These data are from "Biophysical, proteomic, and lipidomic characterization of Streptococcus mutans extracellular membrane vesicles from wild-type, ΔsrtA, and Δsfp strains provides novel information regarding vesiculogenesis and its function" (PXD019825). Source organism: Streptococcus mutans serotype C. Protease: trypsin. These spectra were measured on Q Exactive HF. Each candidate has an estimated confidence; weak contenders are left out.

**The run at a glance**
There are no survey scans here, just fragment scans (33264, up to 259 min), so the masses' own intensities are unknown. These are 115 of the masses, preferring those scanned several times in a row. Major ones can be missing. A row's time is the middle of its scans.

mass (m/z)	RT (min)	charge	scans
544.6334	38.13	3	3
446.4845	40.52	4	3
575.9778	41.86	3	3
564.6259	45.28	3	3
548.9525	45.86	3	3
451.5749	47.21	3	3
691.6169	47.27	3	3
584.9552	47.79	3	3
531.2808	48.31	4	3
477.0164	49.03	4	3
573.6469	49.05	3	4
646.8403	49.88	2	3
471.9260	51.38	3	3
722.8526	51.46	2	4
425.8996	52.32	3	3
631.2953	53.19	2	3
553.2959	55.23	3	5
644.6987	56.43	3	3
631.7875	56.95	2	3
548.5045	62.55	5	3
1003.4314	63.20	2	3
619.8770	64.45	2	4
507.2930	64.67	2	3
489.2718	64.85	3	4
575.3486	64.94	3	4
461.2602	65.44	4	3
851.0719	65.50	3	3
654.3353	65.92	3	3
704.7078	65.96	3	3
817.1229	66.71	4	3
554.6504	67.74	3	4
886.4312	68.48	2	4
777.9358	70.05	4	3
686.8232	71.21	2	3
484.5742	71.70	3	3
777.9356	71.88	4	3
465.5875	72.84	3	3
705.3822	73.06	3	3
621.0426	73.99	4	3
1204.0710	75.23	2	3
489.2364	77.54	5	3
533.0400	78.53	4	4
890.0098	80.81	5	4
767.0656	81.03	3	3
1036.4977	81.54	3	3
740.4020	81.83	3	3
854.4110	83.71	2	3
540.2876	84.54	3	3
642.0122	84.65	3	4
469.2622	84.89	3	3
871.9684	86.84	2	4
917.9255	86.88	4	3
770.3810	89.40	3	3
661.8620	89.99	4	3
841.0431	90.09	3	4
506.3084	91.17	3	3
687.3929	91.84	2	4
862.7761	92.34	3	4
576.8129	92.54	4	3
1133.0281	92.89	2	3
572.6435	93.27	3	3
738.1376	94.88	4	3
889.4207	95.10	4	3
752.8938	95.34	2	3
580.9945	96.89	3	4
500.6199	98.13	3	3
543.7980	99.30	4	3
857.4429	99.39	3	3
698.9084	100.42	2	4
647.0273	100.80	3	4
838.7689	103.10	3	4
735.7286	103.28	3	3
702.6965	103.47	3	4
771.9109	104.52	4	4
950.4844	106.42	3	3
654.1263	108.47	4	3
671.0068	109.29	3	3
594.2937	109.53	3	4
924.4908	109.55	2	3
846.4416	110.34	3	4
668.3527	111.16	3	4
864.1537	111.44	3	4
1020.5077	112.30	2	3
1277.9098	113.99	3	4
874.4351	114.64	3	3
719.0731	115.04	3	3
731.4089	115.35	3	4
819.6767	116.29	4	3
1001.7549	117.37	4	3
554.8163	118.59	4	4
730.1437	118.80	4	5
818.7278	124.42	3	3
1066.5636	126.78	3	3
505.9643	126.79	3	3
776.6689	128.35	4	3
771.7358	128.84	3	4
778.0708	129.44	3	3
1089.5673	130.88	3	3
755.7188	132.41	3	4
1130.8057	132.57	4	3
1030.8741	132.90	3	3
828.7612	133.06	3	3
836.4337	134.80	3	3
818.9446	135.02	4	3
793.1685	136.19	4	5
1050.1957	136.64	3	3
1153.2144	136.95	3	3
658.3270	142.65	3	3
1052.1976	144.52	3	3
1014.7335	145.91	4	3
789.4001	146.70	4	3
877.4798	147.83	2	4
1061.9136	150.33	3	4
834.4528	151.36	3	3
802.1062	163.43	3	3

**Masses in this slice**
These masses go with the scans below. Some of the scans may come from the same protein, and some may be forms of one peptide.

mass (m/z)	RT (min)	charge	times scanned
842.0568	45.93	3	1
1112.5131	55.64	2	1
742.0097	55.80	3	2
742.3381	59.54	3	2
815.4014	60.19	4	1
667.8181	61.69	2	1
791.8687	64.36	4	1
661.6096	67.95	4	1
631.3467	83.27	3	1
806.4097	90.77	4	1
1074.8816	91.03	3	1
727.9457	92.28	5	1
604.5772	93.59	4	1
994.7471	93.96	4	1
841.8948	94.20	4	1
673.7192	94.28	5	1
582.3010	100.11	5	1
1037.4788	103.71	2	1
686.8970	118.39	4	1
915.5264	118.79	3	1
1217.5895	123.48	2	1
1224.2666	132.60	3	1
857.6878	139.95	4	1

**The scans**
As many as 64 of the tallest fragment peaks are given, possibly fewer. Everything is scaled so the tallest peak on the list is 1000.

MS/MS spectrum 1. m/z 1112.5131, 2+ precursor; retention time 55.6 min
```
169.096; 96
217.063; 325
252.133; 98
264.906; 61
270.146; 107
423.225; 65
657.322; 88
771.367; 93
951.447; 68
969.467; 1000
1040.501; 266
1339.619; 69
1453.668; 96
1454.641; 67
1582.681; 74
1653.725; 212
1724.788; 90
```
Ion assignments: 969.47 is y8; 1040.50 is y9; 1653.73 is y15; 270.15 is internal PAT; 252.13 is internal PAT-H2O; 169.10 is internal PA; 1453.67 is b15; 771.37 is b8; 1724.79 is y16; 657.32 is y5; 1339.62 is y12; 951.45 is y8-H2O; 423.23 is y3
Candidate peptides:
1. TEPATAAENNNAAPTNSFFEK | probable
Source protein: Glucan-binding protein A (gbpA, A0A060N4E7)

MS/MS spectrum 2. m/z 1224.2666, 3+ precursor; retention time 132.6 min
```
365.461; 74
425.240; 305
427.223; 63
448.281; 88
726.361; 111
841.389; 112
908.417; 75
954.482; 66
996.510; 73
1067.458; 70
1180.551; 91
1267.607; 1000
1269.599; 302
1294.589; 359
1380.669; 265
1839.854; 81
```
Ion assignments: 1267.61 is y11; 1294.59 is b12; 425.24 is internal PIVD; 1380.67 is y12; 841.39 is y7; 726.36 is y6; 1180.55 is b11; 448.28 is y4; 1067.46 is b10; 954.48 is y8
Candidate peptides:
1. TKNSDGDTFTLNPIVDISGWQLPSEIDYDTLSK picked at isotope +1 | probable
Source protein: Glycoside hydrolase family 25 protein (IGS65_004515, A0AAX1K624)

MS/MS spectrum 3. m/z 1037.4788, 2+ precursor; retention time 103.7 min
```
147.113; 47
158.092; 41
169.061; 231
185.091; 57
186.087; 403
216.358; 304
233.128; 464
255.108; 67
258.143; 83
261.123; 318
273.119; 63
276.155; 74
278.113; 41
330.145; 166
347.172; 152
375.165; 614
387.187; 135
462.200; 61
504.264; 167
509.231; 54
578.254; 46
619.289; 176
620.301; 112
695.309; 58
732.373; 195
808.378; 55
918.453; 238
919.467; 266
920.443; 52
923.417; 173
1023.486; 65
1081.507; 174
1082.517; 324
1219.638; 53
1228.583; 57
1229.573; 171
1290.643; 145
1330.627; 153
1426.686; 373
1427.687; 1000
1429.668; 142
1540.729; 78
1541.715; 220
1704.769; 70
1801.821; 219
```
Ion assignments: 186.09 is b2; 1426.69 is y11; 918.45 is y7; 169.06 is b2-NH3; 1541.72 is y12; 1801.82 is y14; 732.37 is y6; 619.29 is y5; 1081.51 is y8; 504.26 is y4; 387.19 is y3-H2O; 258.14 is y2-H2O; 276.16 is y2; 1704.77 is y13; 255.11 is b3-H2O; 273.12 is b3; 1228.58 is y9; 147.11 is y1; 578.25 is internal YWLD; 158.09 is a2
Candidate peptides:
1. NASPYN(+0.98)PTFYWLDVEEK | probable
Source protein: Glycoside hydrolase family 25 protein (IGS65_004515, A0AAX1K624)

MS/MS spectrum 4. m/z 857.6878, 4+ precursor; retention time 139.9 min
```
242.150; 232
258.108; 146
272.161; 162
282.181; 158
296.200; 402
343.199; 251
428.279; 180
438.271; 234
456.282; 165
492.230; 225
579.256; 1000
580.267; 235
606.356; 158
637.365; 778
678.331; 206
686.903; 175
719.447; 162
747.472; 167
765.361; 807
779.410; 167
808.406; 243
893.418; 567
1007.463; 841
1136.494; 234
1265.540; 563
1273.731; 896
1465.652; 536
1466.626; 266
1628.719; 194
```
Ion assignments: none made
Candidate peptides: unidentified
Seems to contain ions of: ITVAAPIAVTGESALAGIYYSLEENGASVSEESK (4+, m/z 857.43): 456.28 is b5; 492.23 is y4; 678.33 is y6; 765.36 is y7; 893.42 is y9; 1007.46 is y10; 1628.72 is y15

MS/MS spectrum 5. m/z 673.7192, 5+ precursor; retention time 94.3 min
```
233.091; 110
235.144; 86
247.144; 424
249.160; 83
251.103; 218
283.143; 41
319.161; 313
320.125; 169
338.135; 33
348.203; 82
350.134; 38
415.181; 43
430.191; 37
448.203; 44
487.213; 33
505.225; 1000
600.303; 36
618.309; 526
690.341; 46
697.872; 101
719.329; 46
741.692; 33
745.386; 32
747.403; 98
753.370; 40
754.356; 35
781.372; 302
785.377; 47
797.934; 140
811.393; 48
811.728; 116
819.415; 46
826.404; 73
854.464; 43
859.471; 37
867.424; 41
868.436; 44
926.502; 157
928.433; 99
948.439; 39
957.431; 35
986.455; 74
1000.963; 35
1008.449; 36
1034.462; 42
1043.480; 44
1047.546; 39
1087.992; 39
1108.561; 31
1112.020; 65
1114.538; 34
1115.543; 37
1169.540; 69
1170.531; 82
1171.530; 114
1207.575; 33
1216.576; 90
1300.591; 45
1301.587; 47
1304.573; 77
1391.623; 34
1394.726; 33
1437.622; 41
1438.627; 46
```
Ion assignments: 505.23 is y5; 618.31 is y6; 247.14 is b2; 319.16 is y3; 781.37 is y7; 251.10 is internal YS; 320.13 is internal YSS-H2O; 811.73 is y20^3 isotope; 1171.53 is y10; 233.09 is internal YS-H2O; 928.43 is y8; 1216.58 is y20^2; 348.20 is internal PLH; 811.39 is y20^3; 1301.59 is y11 isotope; 1438.63 is y12 isotope; 719.33 is y12^2; 1300.59 is y11; 448.20 is y4; 415.18 is internal LGED; 1034.46 is y17-NH3^2; 1437.62 is y12; 350.13 is internal YAD; 430.19 is y4-H2O; 1115.54 is y9 isotope; 600.30 is y6-H2O; 754.36 is internal PLHYEN; 1114.54 is y9; 487.21 is y5-H2O; 1207.58 is y20-H2O^2; 338.14 is internal YSS
Candidate peptides:
1. FVYSSYADPLHYENIKHEGWFYLGEDGK | probable
Source protein: Glucan-binding protein A (gbpA, A0A060N4E7)

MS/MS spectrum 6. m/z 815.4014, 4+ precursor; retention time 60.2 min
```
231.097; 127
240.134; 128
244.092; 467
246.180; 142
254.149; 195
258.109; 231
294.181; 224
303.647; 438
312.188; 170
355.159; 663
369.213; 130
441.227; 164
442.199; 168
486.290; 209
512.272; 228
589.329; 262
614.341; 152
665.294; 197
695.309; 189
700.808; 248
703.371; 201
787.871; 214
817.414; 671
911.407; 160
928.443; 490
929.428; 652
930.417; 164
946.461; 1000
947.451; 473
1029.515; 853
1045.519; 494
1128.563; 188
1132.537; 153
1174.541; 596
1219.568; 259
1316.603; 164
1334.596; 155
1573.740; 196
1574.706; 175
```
Ion assignments: 946.46 is y9; 817.41 is y8; 355.16 is internal EQP; 929.43 is y9-NH3; 1174.54 is b11; 1045.52 is y10; 928.44 is y9-H2O; 244.09 is internal EN; 589.33 is y6; 1219.57 is y12; 258.11 is internal QE; 512.27 is internal PITEA; 294.18 is internal PIT-H2O; 486.29 is b5; 703.37 is y7; 1573.74 is y16; 312.19 is internal PIT; 1316.60 is y13-H2O; 1334.60 is y13; 1132.54 is y11; 614.34 is b6; 246.18 is y2; 369.21 is b4-H2O; 240.13 is internal APA; 231.10 is internal TE
Candidate peptides:
1. LTATVQESSEQPITEAPAADSSVENNSANAVK | probable
Source protein: Glucan-binding protein A (gbpA, A0A060N4E7)

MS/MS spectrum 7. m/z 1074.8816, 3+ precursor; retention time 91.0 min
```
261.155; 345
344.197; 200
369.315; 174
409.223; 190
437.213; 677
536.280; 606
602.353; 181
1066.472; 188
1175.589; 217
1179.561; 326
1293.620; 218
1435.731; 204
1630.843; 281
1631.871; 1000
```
Ion assignments: 437.21 is b4; 536.28 is b5; 261.16 is y2; 1179.56 is b11; 1630.84 is y15; 344.20 is internal PVF; 1066.47 is b10; 602.35 is y5
Candidate peptides:
1. GEIHVETGDQIIYHPVFISDSPSVLEVNK | probable
Source protein: Glucan-binding protein A (gbpA, A0A060N4E7)

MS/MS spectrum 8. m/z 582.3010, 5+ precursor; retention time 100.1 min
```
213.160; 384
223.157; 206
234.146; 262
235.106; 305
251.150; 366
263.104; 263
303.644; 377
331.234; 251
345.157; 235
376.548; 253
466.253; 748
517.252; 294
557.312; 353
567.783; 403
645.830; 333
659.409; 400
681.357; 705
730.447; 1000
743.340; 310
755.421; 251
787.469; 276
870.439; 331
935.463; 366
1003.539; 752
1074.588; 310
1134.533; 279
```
Ion assignments: none made
Candidate peptides: not identified

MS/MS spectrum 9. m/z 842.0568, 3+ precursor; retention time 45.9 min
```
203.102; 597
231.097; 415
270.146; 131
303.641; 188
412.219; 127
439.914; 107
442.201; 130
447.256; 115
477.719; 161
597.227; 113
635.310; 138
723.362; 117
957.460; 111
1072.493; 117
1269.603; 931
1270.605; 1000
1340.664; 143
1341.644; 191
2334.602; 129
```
Relative to scan 1, the neutral mass is about 300.14 Da heavier. Moved by the same mass: that scan's y3 to 723.36 (y6 here), y5 to 957.46 (y8 here), y8 to 1269.60 (y11 here), y9 to 1340.66 (y12 here).
Ion assignments: 1270.61 is y11 isotope; 1269.60 is y11; 203.10 is a2; 231.10 is b2; 1340.66 is y12; 635.31 is y11^2; 270.15 is internal PAT; 412.22 is internal PATAA; 723.36 is y6; 447.26 is y4; 957.46 is y8
Candidate peptides:
1. TEPATAAENNNAAPTNSFFEKDGK | probable
Source protein: Glucan-binding protein A (gbpA, A0A060N4E7)

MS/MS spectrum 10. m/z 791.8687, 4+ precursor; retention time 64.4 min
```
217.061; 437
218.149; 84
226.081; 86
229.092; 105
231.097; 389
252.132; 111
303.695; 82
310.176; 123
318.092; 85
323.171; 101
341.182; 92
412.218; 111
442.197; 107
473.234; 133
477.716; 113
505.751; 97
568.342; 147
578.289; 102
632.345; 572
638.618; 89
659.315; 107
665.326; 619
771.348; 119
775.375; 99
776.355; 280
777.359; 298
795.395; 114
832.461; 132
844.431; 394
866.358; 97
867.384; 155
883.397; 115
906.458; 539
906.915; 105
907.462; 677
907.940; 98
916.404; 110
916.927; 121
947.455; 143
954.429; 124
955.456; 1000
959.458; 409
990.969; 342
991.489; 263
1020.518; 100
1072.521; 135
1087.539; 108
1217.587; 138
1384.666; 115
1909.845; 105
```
Relative to scan 9, the neutral mass is about 640.30 Da heavier. The peaks in common include scan 9's b2. Shifted by that mass, divided by the ion's charge: scan 9's y4 to 1087.54 (y8 here), y11^2 to 955.46 (y15^2 here).
Ion assignments: 955.46 is y15^2; 959.46 is y7; 844.43 is y6; 231.10 is b2; 990.97 is y16^2; 867.38 is b9-H2O; 473.23 is y3; 310.18 is y2; 771.35 is b8; 412.22 is internal PATAA; 1087.54 is y8; 659.32 is y4; 341.18 is internal PATA
Candidate peptides:
1. TEPATAAENNNAAPTNSFFEKDGKWYYK | probable
Source protein: Glucan-binding protein A (gbpA, A0A060N4E7)

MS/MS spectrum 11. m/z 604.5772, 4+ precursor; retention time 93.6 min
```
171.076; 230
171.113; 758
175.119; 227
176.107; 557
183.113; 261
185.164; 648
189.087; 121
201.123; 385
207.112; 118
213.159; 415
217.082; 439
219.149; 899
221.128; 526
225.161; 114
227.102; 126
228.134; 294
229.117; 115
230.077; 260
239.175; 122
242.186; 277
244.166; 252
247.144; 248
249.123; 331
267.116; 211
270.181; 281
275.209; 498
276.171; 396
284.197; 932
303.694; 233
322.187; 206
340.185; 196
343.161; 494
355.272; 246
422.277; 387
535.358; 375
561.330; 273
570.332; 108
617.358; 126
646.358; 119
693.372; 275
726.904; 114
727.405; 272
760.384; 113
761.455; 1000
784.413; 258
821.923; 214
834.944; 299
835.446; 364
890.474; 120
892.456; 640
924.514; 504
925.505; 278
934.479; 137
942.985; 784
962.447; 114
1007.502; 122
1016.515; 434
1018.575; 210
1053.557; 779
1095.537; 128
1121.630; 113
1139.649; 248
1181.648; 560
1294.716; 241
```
Ion assignments: none made
Candidate peptides: unidentified

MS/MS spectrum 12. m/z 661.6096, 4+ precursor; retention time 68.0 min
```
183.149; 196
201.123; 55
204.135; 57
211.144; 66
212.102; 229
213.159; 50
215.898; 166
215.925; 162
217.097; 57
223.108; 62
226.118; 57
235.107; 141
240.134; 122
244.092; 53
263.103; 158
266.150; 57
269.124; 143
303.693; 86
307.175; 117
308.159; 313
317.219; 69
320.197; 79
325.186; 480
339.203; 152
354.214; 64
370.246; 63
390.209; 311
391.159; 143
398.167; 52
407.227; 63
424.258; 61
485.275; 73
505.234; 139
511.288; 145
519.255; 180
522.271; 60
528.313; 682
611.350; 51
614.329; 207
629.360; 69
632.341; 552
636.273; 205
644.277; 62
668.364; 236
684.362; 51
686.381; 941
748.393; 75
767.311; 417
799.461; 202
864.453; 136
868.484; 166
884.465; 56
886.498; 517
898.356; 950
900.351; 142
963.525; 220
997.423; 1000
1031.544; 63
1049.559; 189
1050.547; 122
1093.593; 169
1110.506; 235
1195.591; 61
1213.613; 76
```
Ion assignments: 686.38 is y7; 528.31 is y5; 632.34 is b5; 886.50 is y9; 308.16 is b5-NH3^2; 668.36 is y7-H2O; 614.33 is b5-H2O; 799.46 is y8; 183.15 is internal LP-CO; 1049.56 is y10; 519.26 is b4; 868.48 is y9-H2O; 263.10 is b2; 339.20 is internal LPQ; 511.29 is y5-NH3; 391.16 is b3; 269.12 is internal PNG; 235.11 is a2; 748.39 is b13^2; 317.22 is y3; 629.36 is y6; 211.14 is internal LP; 1031.54 is y10-H2O; 370.25 is internal QKL; 226.12 is internal PQ; 201.12 is internal SL; 244.09 is internal DQ; 398.17 is internal PQGD; 611.35 is y6-H2O; 684.36 is b12^2
Candidate peptides:
1. FDQKLPQGDKPLQVYSLGTPNGLK | secure
Source protein: Uncharacterized GST-like protein SMU_1296 (SMU_1296, Q8DTN7)
Probably co-isolated: NPIVMMMDSGAR (2+, m/z 661.31): 212.10 is b2; 325.19 is b3; 390.21 is y4; 424.26 is b4; 505.23 is y5; 636.27 is y6; 767.31 is y7; 898.36 is y8; 997.42 is y9; 1110.51 is y10

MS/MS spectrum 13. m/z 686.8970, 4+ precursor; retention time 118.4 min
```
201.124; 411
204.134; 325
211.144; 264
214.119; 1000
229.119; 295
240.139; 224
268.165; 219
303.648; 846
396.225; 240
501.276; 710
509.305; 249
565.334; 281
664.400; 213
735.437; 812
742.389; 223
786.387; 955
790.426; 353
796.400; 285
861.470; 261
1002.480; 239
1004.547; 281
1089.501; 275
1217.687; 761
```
Ion assignments: 214.12 is b2; 735.44 is y7; 1217.69 is y12; 201.12 is y4-NH3^2; 204.13 is y2; 565.33 is y5; 211.14 is internal LP; 509.31 is b5-H2O; 396.23 is b4-H2O; 268.17 is internal PLG; 664.40 is y6
Candidate peptides:
1. NVVTLPLGPVISTHVGPNTLAVFTIGK | probable
Source protein: DegV family protein (IGS65_008460, A0AAX1K1S5)

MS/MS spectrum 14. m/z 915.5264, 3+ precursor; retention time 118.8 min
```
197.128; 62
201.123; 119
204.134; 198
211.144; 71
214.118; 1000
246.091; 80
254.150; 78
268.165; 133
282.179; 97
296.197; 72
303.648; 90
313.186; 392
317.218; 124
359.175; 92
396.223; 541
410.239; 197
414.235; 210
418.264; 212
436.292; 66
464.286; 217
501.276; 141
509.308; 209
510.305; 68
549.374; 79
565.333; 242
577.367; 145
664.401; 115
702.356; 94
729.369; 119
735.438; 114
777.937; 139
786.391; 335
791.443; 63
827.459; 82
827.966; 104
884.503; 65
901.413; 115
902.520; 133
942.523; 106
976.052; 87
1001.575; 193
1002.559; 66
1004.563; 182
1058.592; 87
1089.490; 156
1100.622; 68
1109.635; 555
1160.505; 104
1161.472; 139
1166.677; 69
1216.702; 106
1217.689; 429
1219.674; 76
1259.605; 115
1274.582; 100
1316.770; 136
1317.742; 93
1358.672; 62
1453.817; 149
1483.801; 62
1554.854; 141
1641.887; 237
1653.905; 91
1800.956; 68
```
The same neutral mass as scan 13, at another charge and at about the same time. The peaks in common include scan 13's b2, y2, y5, y6, y7 and y12.
Ion assignments: 214.12 is b2; 1109.64 is y22^2; 396.22 is b4-H2O; 1217.69 is y12; 313.19 is b3; 565.33 is y5; 1641.89 is y16; 464.29 is internal PLGPV; 418.26 is y4; 414.24 is b4; 509.31 is b5-H2O; 204.13 is y2; 1004.56 is y20^2; 1453.82 is y14; 577.37 is internal PLGPVI; 1554.85 is y15; 777.94 is y15^2; 1316.77 is y13; 268.17 is internal PLG; 317.22 is y3; 201.12 is y4-NH3^2; 664.40 is y6; 735.44 is y7; 1216.70 is y24^2; 976.05 is y19^2; 254.15 is internal GPV; 211.14 is internal LP; 1100.62 is y22-H2O^2; 197.13 is internal PV
Candidate peptides:
1. NVVTLPLGPVISTHVGPNTLAVFTIGK | secure
Source protein: DegV family protein (IGS65_008460, A0AAX1K1S5)

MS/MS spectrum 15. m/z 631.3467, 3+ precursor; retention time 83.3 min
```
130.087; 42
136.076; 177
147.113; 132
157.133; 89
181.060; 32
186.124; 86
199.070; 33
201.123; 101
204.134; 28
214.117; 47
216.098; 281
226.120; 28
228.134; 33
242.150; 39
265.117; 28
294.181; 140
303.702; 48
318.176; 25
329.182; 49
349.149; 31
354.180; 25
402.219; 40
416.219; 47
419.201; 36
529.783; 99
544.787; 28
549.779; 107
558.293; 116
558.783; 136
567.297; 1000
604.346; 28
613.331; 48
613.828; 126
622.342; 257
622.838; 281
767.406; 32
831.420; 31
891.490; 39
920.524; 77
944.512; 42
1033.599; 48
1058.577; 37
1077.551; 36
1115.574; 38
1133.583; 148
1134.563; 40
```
Ion assignments: none made
Candidate peptides: no confident match

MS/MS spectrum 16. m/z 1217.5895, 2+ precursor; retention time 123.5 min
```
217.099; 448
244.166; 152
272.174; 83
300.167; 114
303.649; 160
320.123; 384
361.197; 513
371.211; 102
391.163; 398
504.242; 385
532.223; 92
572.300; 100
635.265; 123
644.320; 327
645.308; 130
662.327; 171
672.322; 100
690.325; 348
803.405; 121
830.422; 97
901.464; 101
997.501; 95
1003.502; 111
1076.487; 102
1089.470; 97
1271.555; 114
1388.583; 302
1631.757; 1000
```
Ion assignments: 1631.76 is y15; 391.16 is b4; 504.24 is b5; 320.12 is b3; 690.33 is b6; 662.33 is a6; 244.17 is y2; 635.27 is internal PTYGTD; 803.41 is b7; 371.21 is internal AIW; 672.32 is b6-H2O; 997.50 is y9
Candidate peptides:
1. GFDAIWIPTYGTDSGYFEAVPK | probable
Source protein: Glycoside hydrolase family 25 protein (IGS65_004515, A0AAX1K624)

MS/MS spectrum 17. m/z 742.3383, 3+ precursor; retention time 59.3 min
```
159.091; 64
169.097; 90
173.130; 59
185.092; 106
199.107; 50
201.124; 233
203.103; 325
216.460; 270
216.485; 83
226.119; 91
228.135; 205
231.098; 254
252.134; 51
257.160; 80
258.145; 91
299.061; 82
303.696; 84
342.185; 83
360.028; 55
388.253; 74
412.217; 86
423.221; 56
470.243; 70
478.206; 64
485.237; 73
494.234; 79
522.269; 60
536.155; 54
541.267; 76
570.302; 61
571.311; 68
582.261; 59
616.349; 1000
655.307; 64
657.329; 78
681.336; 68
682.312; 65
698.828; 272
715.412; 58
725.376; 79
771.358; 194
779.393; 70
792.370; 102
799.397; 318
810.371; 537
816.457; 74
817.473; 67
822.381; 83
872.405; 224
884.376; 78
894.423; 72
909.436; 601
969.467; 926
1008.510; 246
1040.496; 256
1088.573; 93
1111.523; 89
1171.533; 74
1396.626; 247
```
Ion assignments: 969.47 is y8; 203.10 is a2; 1040.50 is y9; 231.10 is b2; 872.41 is y7; 771.36 is b8; 258.15 is y2-H2O; 1111.52 is y10; 412.22 is internal PATAA; 657.33 is y5; 485.24 is y8^2; 570.30 is y4; 423.22 is y3
Candidate peptides:
1. TEPATAAENNDAAPTNSFFEK | probable
Source protein: Glucan-binding protein A (gbpA, A0A060N4E7) (or a close relative)

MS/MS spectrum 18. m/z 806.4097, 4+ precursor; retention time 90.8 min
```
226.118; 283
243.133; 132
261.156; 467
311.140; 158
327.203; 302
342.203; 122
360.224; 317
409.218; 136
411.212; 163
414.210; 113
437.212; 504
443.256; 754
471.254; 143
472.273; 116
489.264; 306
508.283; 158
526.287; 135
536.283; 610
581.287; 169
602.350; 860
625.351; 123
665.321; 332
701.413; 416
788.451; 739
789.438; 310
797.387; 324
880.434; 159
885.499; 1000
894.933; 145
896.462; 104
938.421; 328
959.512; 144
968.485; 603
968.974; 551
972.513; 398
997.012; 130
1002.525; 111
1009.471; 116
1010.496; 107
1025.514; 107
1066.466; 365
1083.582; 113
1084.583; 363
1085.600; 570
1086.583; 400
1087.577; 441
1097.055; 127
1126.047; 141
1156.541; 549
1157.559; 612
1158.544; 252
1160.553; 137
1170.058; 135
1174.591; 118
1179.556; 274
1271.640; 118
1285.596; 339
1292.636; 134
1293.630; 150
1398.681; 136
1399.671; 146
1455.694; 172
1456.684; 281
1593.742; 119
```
The same neutral mass as scan 7, in a different charge state and at about the same time. Shared peaks include scan 7's b4, b5, b10, b11, y2 and y5.
Ion assignments: 885.50 is y8; 602.35 is y5; 443.26 is y8^2; 788.45 is y7; 1157.56 is y11-NH3; 536.28 is b5; 968.49 is b17^2; 437.21 is b4; 261.16 is y2; 1087.58 is y10; 701.41 is y6; 1066.47 is b10; 665.32 is b6; 938.42 is b9; 360.22 is y3; 489.26 is y4; 1179.56 is b11; 1455.69 is b13; 581.29 is b11-H2O^2; 508.28 is a5; 1293.63 is b12 isotope; 894.93 is b16^2; 471.25 is y4-H2O; 1126.05 is b20^2; 1160.55 is b21-H2O^2; 409.22 is a4; 526.29 is internal PSVLE; 1292.64 is b12; 243.13 is internal EI; 625.35 is internal PSVLEV; 342.20 is y6-H2O^2; 1174.59 is y11; 414.21 is internal IYH; 896.46 is y24^3
Candidate peptides:
1. GEIHVETGDQIIYHPVFISDSPSVLEVNK | secure
Source protein: Glucan-binding protein A (gbpA, A0A060N4E7)

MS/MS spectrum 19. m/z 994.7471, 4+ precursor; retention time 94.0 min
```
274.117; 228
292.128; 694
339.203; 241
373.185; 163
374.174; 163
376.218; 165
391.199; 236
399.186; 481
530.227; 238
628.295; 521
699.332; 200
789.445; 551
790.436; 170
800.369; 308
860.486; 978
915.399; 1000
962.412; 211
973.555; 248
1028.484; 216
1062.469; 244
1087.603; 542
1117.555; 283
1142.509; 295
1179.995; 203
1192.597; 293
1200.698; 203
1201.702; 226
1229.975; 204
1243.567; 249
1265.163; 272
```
Ion assignments: none made
Candidate peptides: no confident match

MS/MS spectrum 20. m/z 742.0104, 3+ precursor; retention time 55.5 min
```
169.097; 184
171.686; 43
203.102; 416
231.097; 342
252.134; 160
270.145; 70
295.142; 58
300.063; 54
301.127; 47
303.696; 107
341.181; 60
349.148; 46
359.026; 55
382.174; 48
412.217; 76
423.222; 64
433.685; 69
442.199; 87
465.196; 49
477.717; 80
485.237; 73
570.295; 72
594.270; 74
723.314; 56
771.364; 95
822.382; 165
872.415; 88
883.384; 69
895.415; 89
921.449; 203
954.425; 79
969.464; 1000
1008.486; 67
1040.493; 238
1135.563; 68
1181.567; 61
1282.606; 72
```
The same neutral mass as scan 1, in a different charge state and at about the same time. Shared peaks include that scan's b8, y3, y8 and y9.
Ion assignments: 969.46 is y8; 203.10 is a2; 231.10 is b2; 1040.49 is y9; 169.10 is internal PA; 252.13 is internal PAT-H2O; 771.36 is b8; 872.42 is y7; 412.22 is internal PATAA; 485.24 is y8^2; 570.30 is y4; 270.15 is internal PAT; 423.22 is y3; 341.18 is internal PATA; 295.14 is internal FF; 382.17 is internal SFF; 349.15 is internal NSF
Candidate peptides:
1. TEPATAAENNNAAPTNSFFEK | probable
Source protein: Glucan-binding protein A (gbpA, A0A060N4E7)
Probably co-isolated: TTFDVVVEGSSDTK (2+, m/z 742.86): 465.20 is b4; 594.27 is y6; 723.31 is y7; 822.38 is y8; 921.45 is y9; 1282.61 is y12

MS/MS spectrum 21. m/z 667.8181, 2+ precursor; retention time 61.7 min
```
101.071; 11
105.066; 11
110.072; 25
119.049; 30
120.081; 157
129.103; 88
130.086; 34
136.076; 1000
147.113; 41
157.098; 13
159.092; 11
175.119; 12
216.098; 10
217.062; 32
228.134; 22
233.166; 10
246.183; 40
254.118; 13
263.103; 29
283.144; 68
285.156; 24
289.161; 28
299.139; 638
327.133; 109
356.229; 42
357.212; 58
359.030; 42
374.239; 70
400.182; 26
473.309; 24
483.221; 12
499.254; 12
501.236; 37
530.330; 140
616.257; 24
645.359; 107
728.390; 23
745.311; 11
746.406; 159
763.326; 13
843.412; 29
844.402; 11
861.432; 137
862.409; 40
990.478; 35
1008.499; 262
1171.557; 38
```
Ion assignments: 136.08 is imm Y; 299.14 is a2; 1008.50 is y9; 746.41 is y7; 120.08 is imm F; 530.33 is y5; 861.43 is y8; 327.13 is b2; 645.36 is y6; 129.10 is y1-H2O; 374.24 is y3; 357.21 is y3-NH3; 356.23 is y3-H2O; 147.11 is y1; 246.18 is y2; 1171.56 is y10; 990.48 is y9-H2O; 130.09 is y1-NH3; 263.10 is internal FD; 843.41 is y8-H2O; 400.18 is internal N(+0.98)GVQ; 473.31 is y4; 285.16 is internal GVQ; 728.39 is y7-H2O; 228.13 is internal VQ; 157.10 is internal GV; 101.07 is imm Q; 844.40 is y8-NH3
Candidate peptides:
1. YYFDTN(+0.98)GVQVK | secure
Source protein: Glucan-binding protein A (gbpA, A0A060N4E7)

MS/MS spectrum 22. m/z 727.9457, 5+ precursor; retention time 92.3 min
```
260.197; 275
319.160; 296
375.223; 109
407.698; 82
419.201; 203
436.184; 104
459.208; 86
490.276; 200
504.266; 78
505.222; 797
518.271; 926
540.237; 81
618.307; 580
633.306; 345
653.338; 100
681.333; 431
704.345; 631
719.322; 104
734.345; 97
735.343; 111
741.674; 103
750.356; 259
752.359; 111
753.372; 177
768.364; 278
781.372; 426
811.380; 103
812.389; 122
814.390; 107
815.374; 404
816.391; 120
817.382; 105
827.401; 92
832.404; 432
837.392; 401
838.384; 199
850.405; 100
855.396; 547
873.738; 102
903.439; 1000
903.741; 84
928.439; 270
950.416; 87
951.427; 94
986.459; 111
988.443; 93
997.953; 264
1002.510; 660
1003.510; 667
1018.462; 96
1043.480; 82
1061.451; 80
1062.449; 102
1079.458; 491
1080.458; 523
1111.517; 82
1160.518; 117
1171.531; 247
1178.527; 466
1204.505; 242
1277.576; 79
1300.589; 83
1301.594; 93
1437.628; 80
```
Compared with scan 5, this peptide measures about 271.13 Da heavier. The peaks in common include that scan's y6, y7, y8, y10, y11, y12, y12^2 and y20^3. Shifted by that mass: that scan's b2 to 518.27 (b4 here).
Ion assignments: 518.27 is b4; 505.22 is y5; 618.31 is y6; 855.40 is b7; 681.33 is b5; 781.37 is y7; 837.39 is b7-H2O; 319.16 is y3; 768.36 is b6; 928.44 is y8; 750.36 is b6-H2O; 1171.53 is y10; 1204.51 is b10; 419.20 is b3; 490.28 is a4; 838.38 is b7-NH3; 719.32 is y12^2; 811.38 is y20^3; 653.34 is a5; 1018.46 is b8; 1301.59 is b11; 827.40 is a7; 1300.59 is y11; 1111.52 is y18^2; 1437.63 is y12
Candidate peptides:
1. DRFVYSSYADPLHYENIKHEGWFYLGEDGK | secure
Source protein: Glucan-binding protein A (gbpA, A0A060N4E7)

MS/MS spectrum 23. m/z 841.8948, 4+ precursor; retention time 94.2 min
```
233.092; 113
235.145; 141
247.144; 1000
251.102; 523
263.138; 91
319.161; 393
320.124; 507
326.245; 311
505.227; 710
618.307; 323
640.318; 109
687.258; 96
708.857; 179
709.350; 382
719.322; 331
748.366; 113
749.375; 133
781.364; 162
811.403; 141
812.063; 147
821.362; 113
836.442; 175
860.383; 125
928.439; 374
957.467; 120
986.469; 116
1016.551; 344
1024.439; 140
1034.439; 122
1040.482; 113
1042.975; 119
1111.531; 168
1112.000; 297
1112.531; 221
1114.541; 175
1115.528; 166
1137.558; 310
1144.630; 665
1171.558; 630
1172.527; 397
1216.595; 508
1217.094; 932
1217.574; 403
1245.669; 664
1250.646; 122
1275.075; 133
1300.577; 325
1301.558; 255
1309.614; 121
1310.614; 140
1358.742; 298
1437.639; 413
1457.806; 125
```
The same neutral mass as scan 5, in a different charge state and at about the same time. Shared peaks include that scan's y7, y8, y9, y11, y12, y12^2, y20^2 and y20^3.
Ion assignments: 247.14 is b2; 1217.09 is y20^2 isotope; 505.23 is y5; 1171.56 is y10; 1216.60 is y20^2; 1437.64 is y12; 319.16 is y3; 928.44 is y8; 719.32 is y12^2; 1300.58 is y11; 618.31 is y6; 1114.54 is y9; 1111.53 is y18^2; 781.36 is y7; 811.40 is y20^3; 1309.61 is y22^2; 1042.98 is y17^2
Candidate peptides:
1. FVYSSYADPLHYENIKHEGWFYLGEDGK | secure
Source protein: Glucan-binding protein A (gbpA, A0A060N4E7)

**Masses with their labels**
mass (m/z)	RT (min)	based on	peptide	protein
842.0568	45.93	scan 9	TEPATAAENNNAAPTNSFFEKDGK	gbpA
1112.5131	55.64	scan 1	TEPATAAENNNAAPTNSFFEK	gbpA
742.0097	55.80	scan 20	TEPATAAENNNAAPTNSFFEK	gbpA
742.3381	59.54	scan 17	TEPATAAENNDAAPTNSFFEK	gbpA (or a close relative)
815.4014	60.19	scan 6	LTATVQESSEQPITEAPAADSSVENNSANAVK	gbpA
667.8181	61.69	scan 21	YYFDTN(+0.98)GVQVK	gbpA
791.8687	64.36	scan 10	TEPATAAENNNAAPTNSFFEKDGKWYYK	gbpA
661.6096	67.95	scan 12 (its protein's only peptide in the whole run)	FDQKLPQGDKPLQVYSLGTPNGLK	SMU_1296 (rests on one peptide)
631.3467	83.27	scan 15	not assigned	-
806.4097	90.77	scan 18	GEIHVETGDQIIYHPVFISDSPSVLEVNK	gbpA
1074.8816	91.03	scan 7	GEIHVETGDQIIYHPVFISDSPSVLEVNK	gbpA
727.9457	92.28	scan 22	DRFVYSSYADPLHYENIKHEGWFYLGEDGK	gbpA
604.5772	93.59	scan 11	not assigned	-
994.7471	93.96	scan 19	not assigned	-
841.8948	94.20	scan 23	FVYSSYADPLHYENIKHEGWFYLGEDGK	gbpA
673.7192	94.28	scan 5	FVYSSYADPLHYENIKHEGWFYLGEDGK	gbpA
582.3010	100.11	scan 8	not assigned	-
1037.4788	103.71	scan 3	NASPYN(+0.98)PTFYWLDVEEK	Glycoside hydrolase family 25 protein (A0AAX1K624)
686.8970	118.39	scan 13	NVVTLPLGPVISTHVGPNTLAVFTIGK	DegV family protein (A0AAX1K1S5)
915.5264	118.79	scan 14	NVVTLPLGPVISTHVGPNTLAVFTIGK	DegV family protein (A0AAX1K1S5)
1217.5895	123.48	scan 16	GFDAIWIPTYGTDSGYFEAVPK	Glycoside hydrolase family 25 protein (A0AAX1K624)
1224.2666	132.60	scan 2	TKNSDGDTFTLNPIVDISGWQLPSEIDYDTLSK picked at isotope +1	Glycoside hydrolase family 25 protein (A0AAX1K624)
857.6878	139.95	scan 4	not assigned	-

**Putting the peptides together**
- Scans 1, 5, 6, 7, 9, 10, 17, 18, 20, 21, 22 and 23: 9 peptides of Glucan-binding protein A (gbpA, A0A060N4E7). These scans cover residues 52-83, 146-173, 202-230, 244-273 and 286-296 of its 564 residues. 1 of the peptides could also come from a close relative.
- Scans 2, 3 and 16: 3 peptides of Glycoside hydrolase family 25 protein (IGS65_004515, A0AAX1K624). These scans cover residues 55-87, 156-172 and 214-235 of its 282 residues.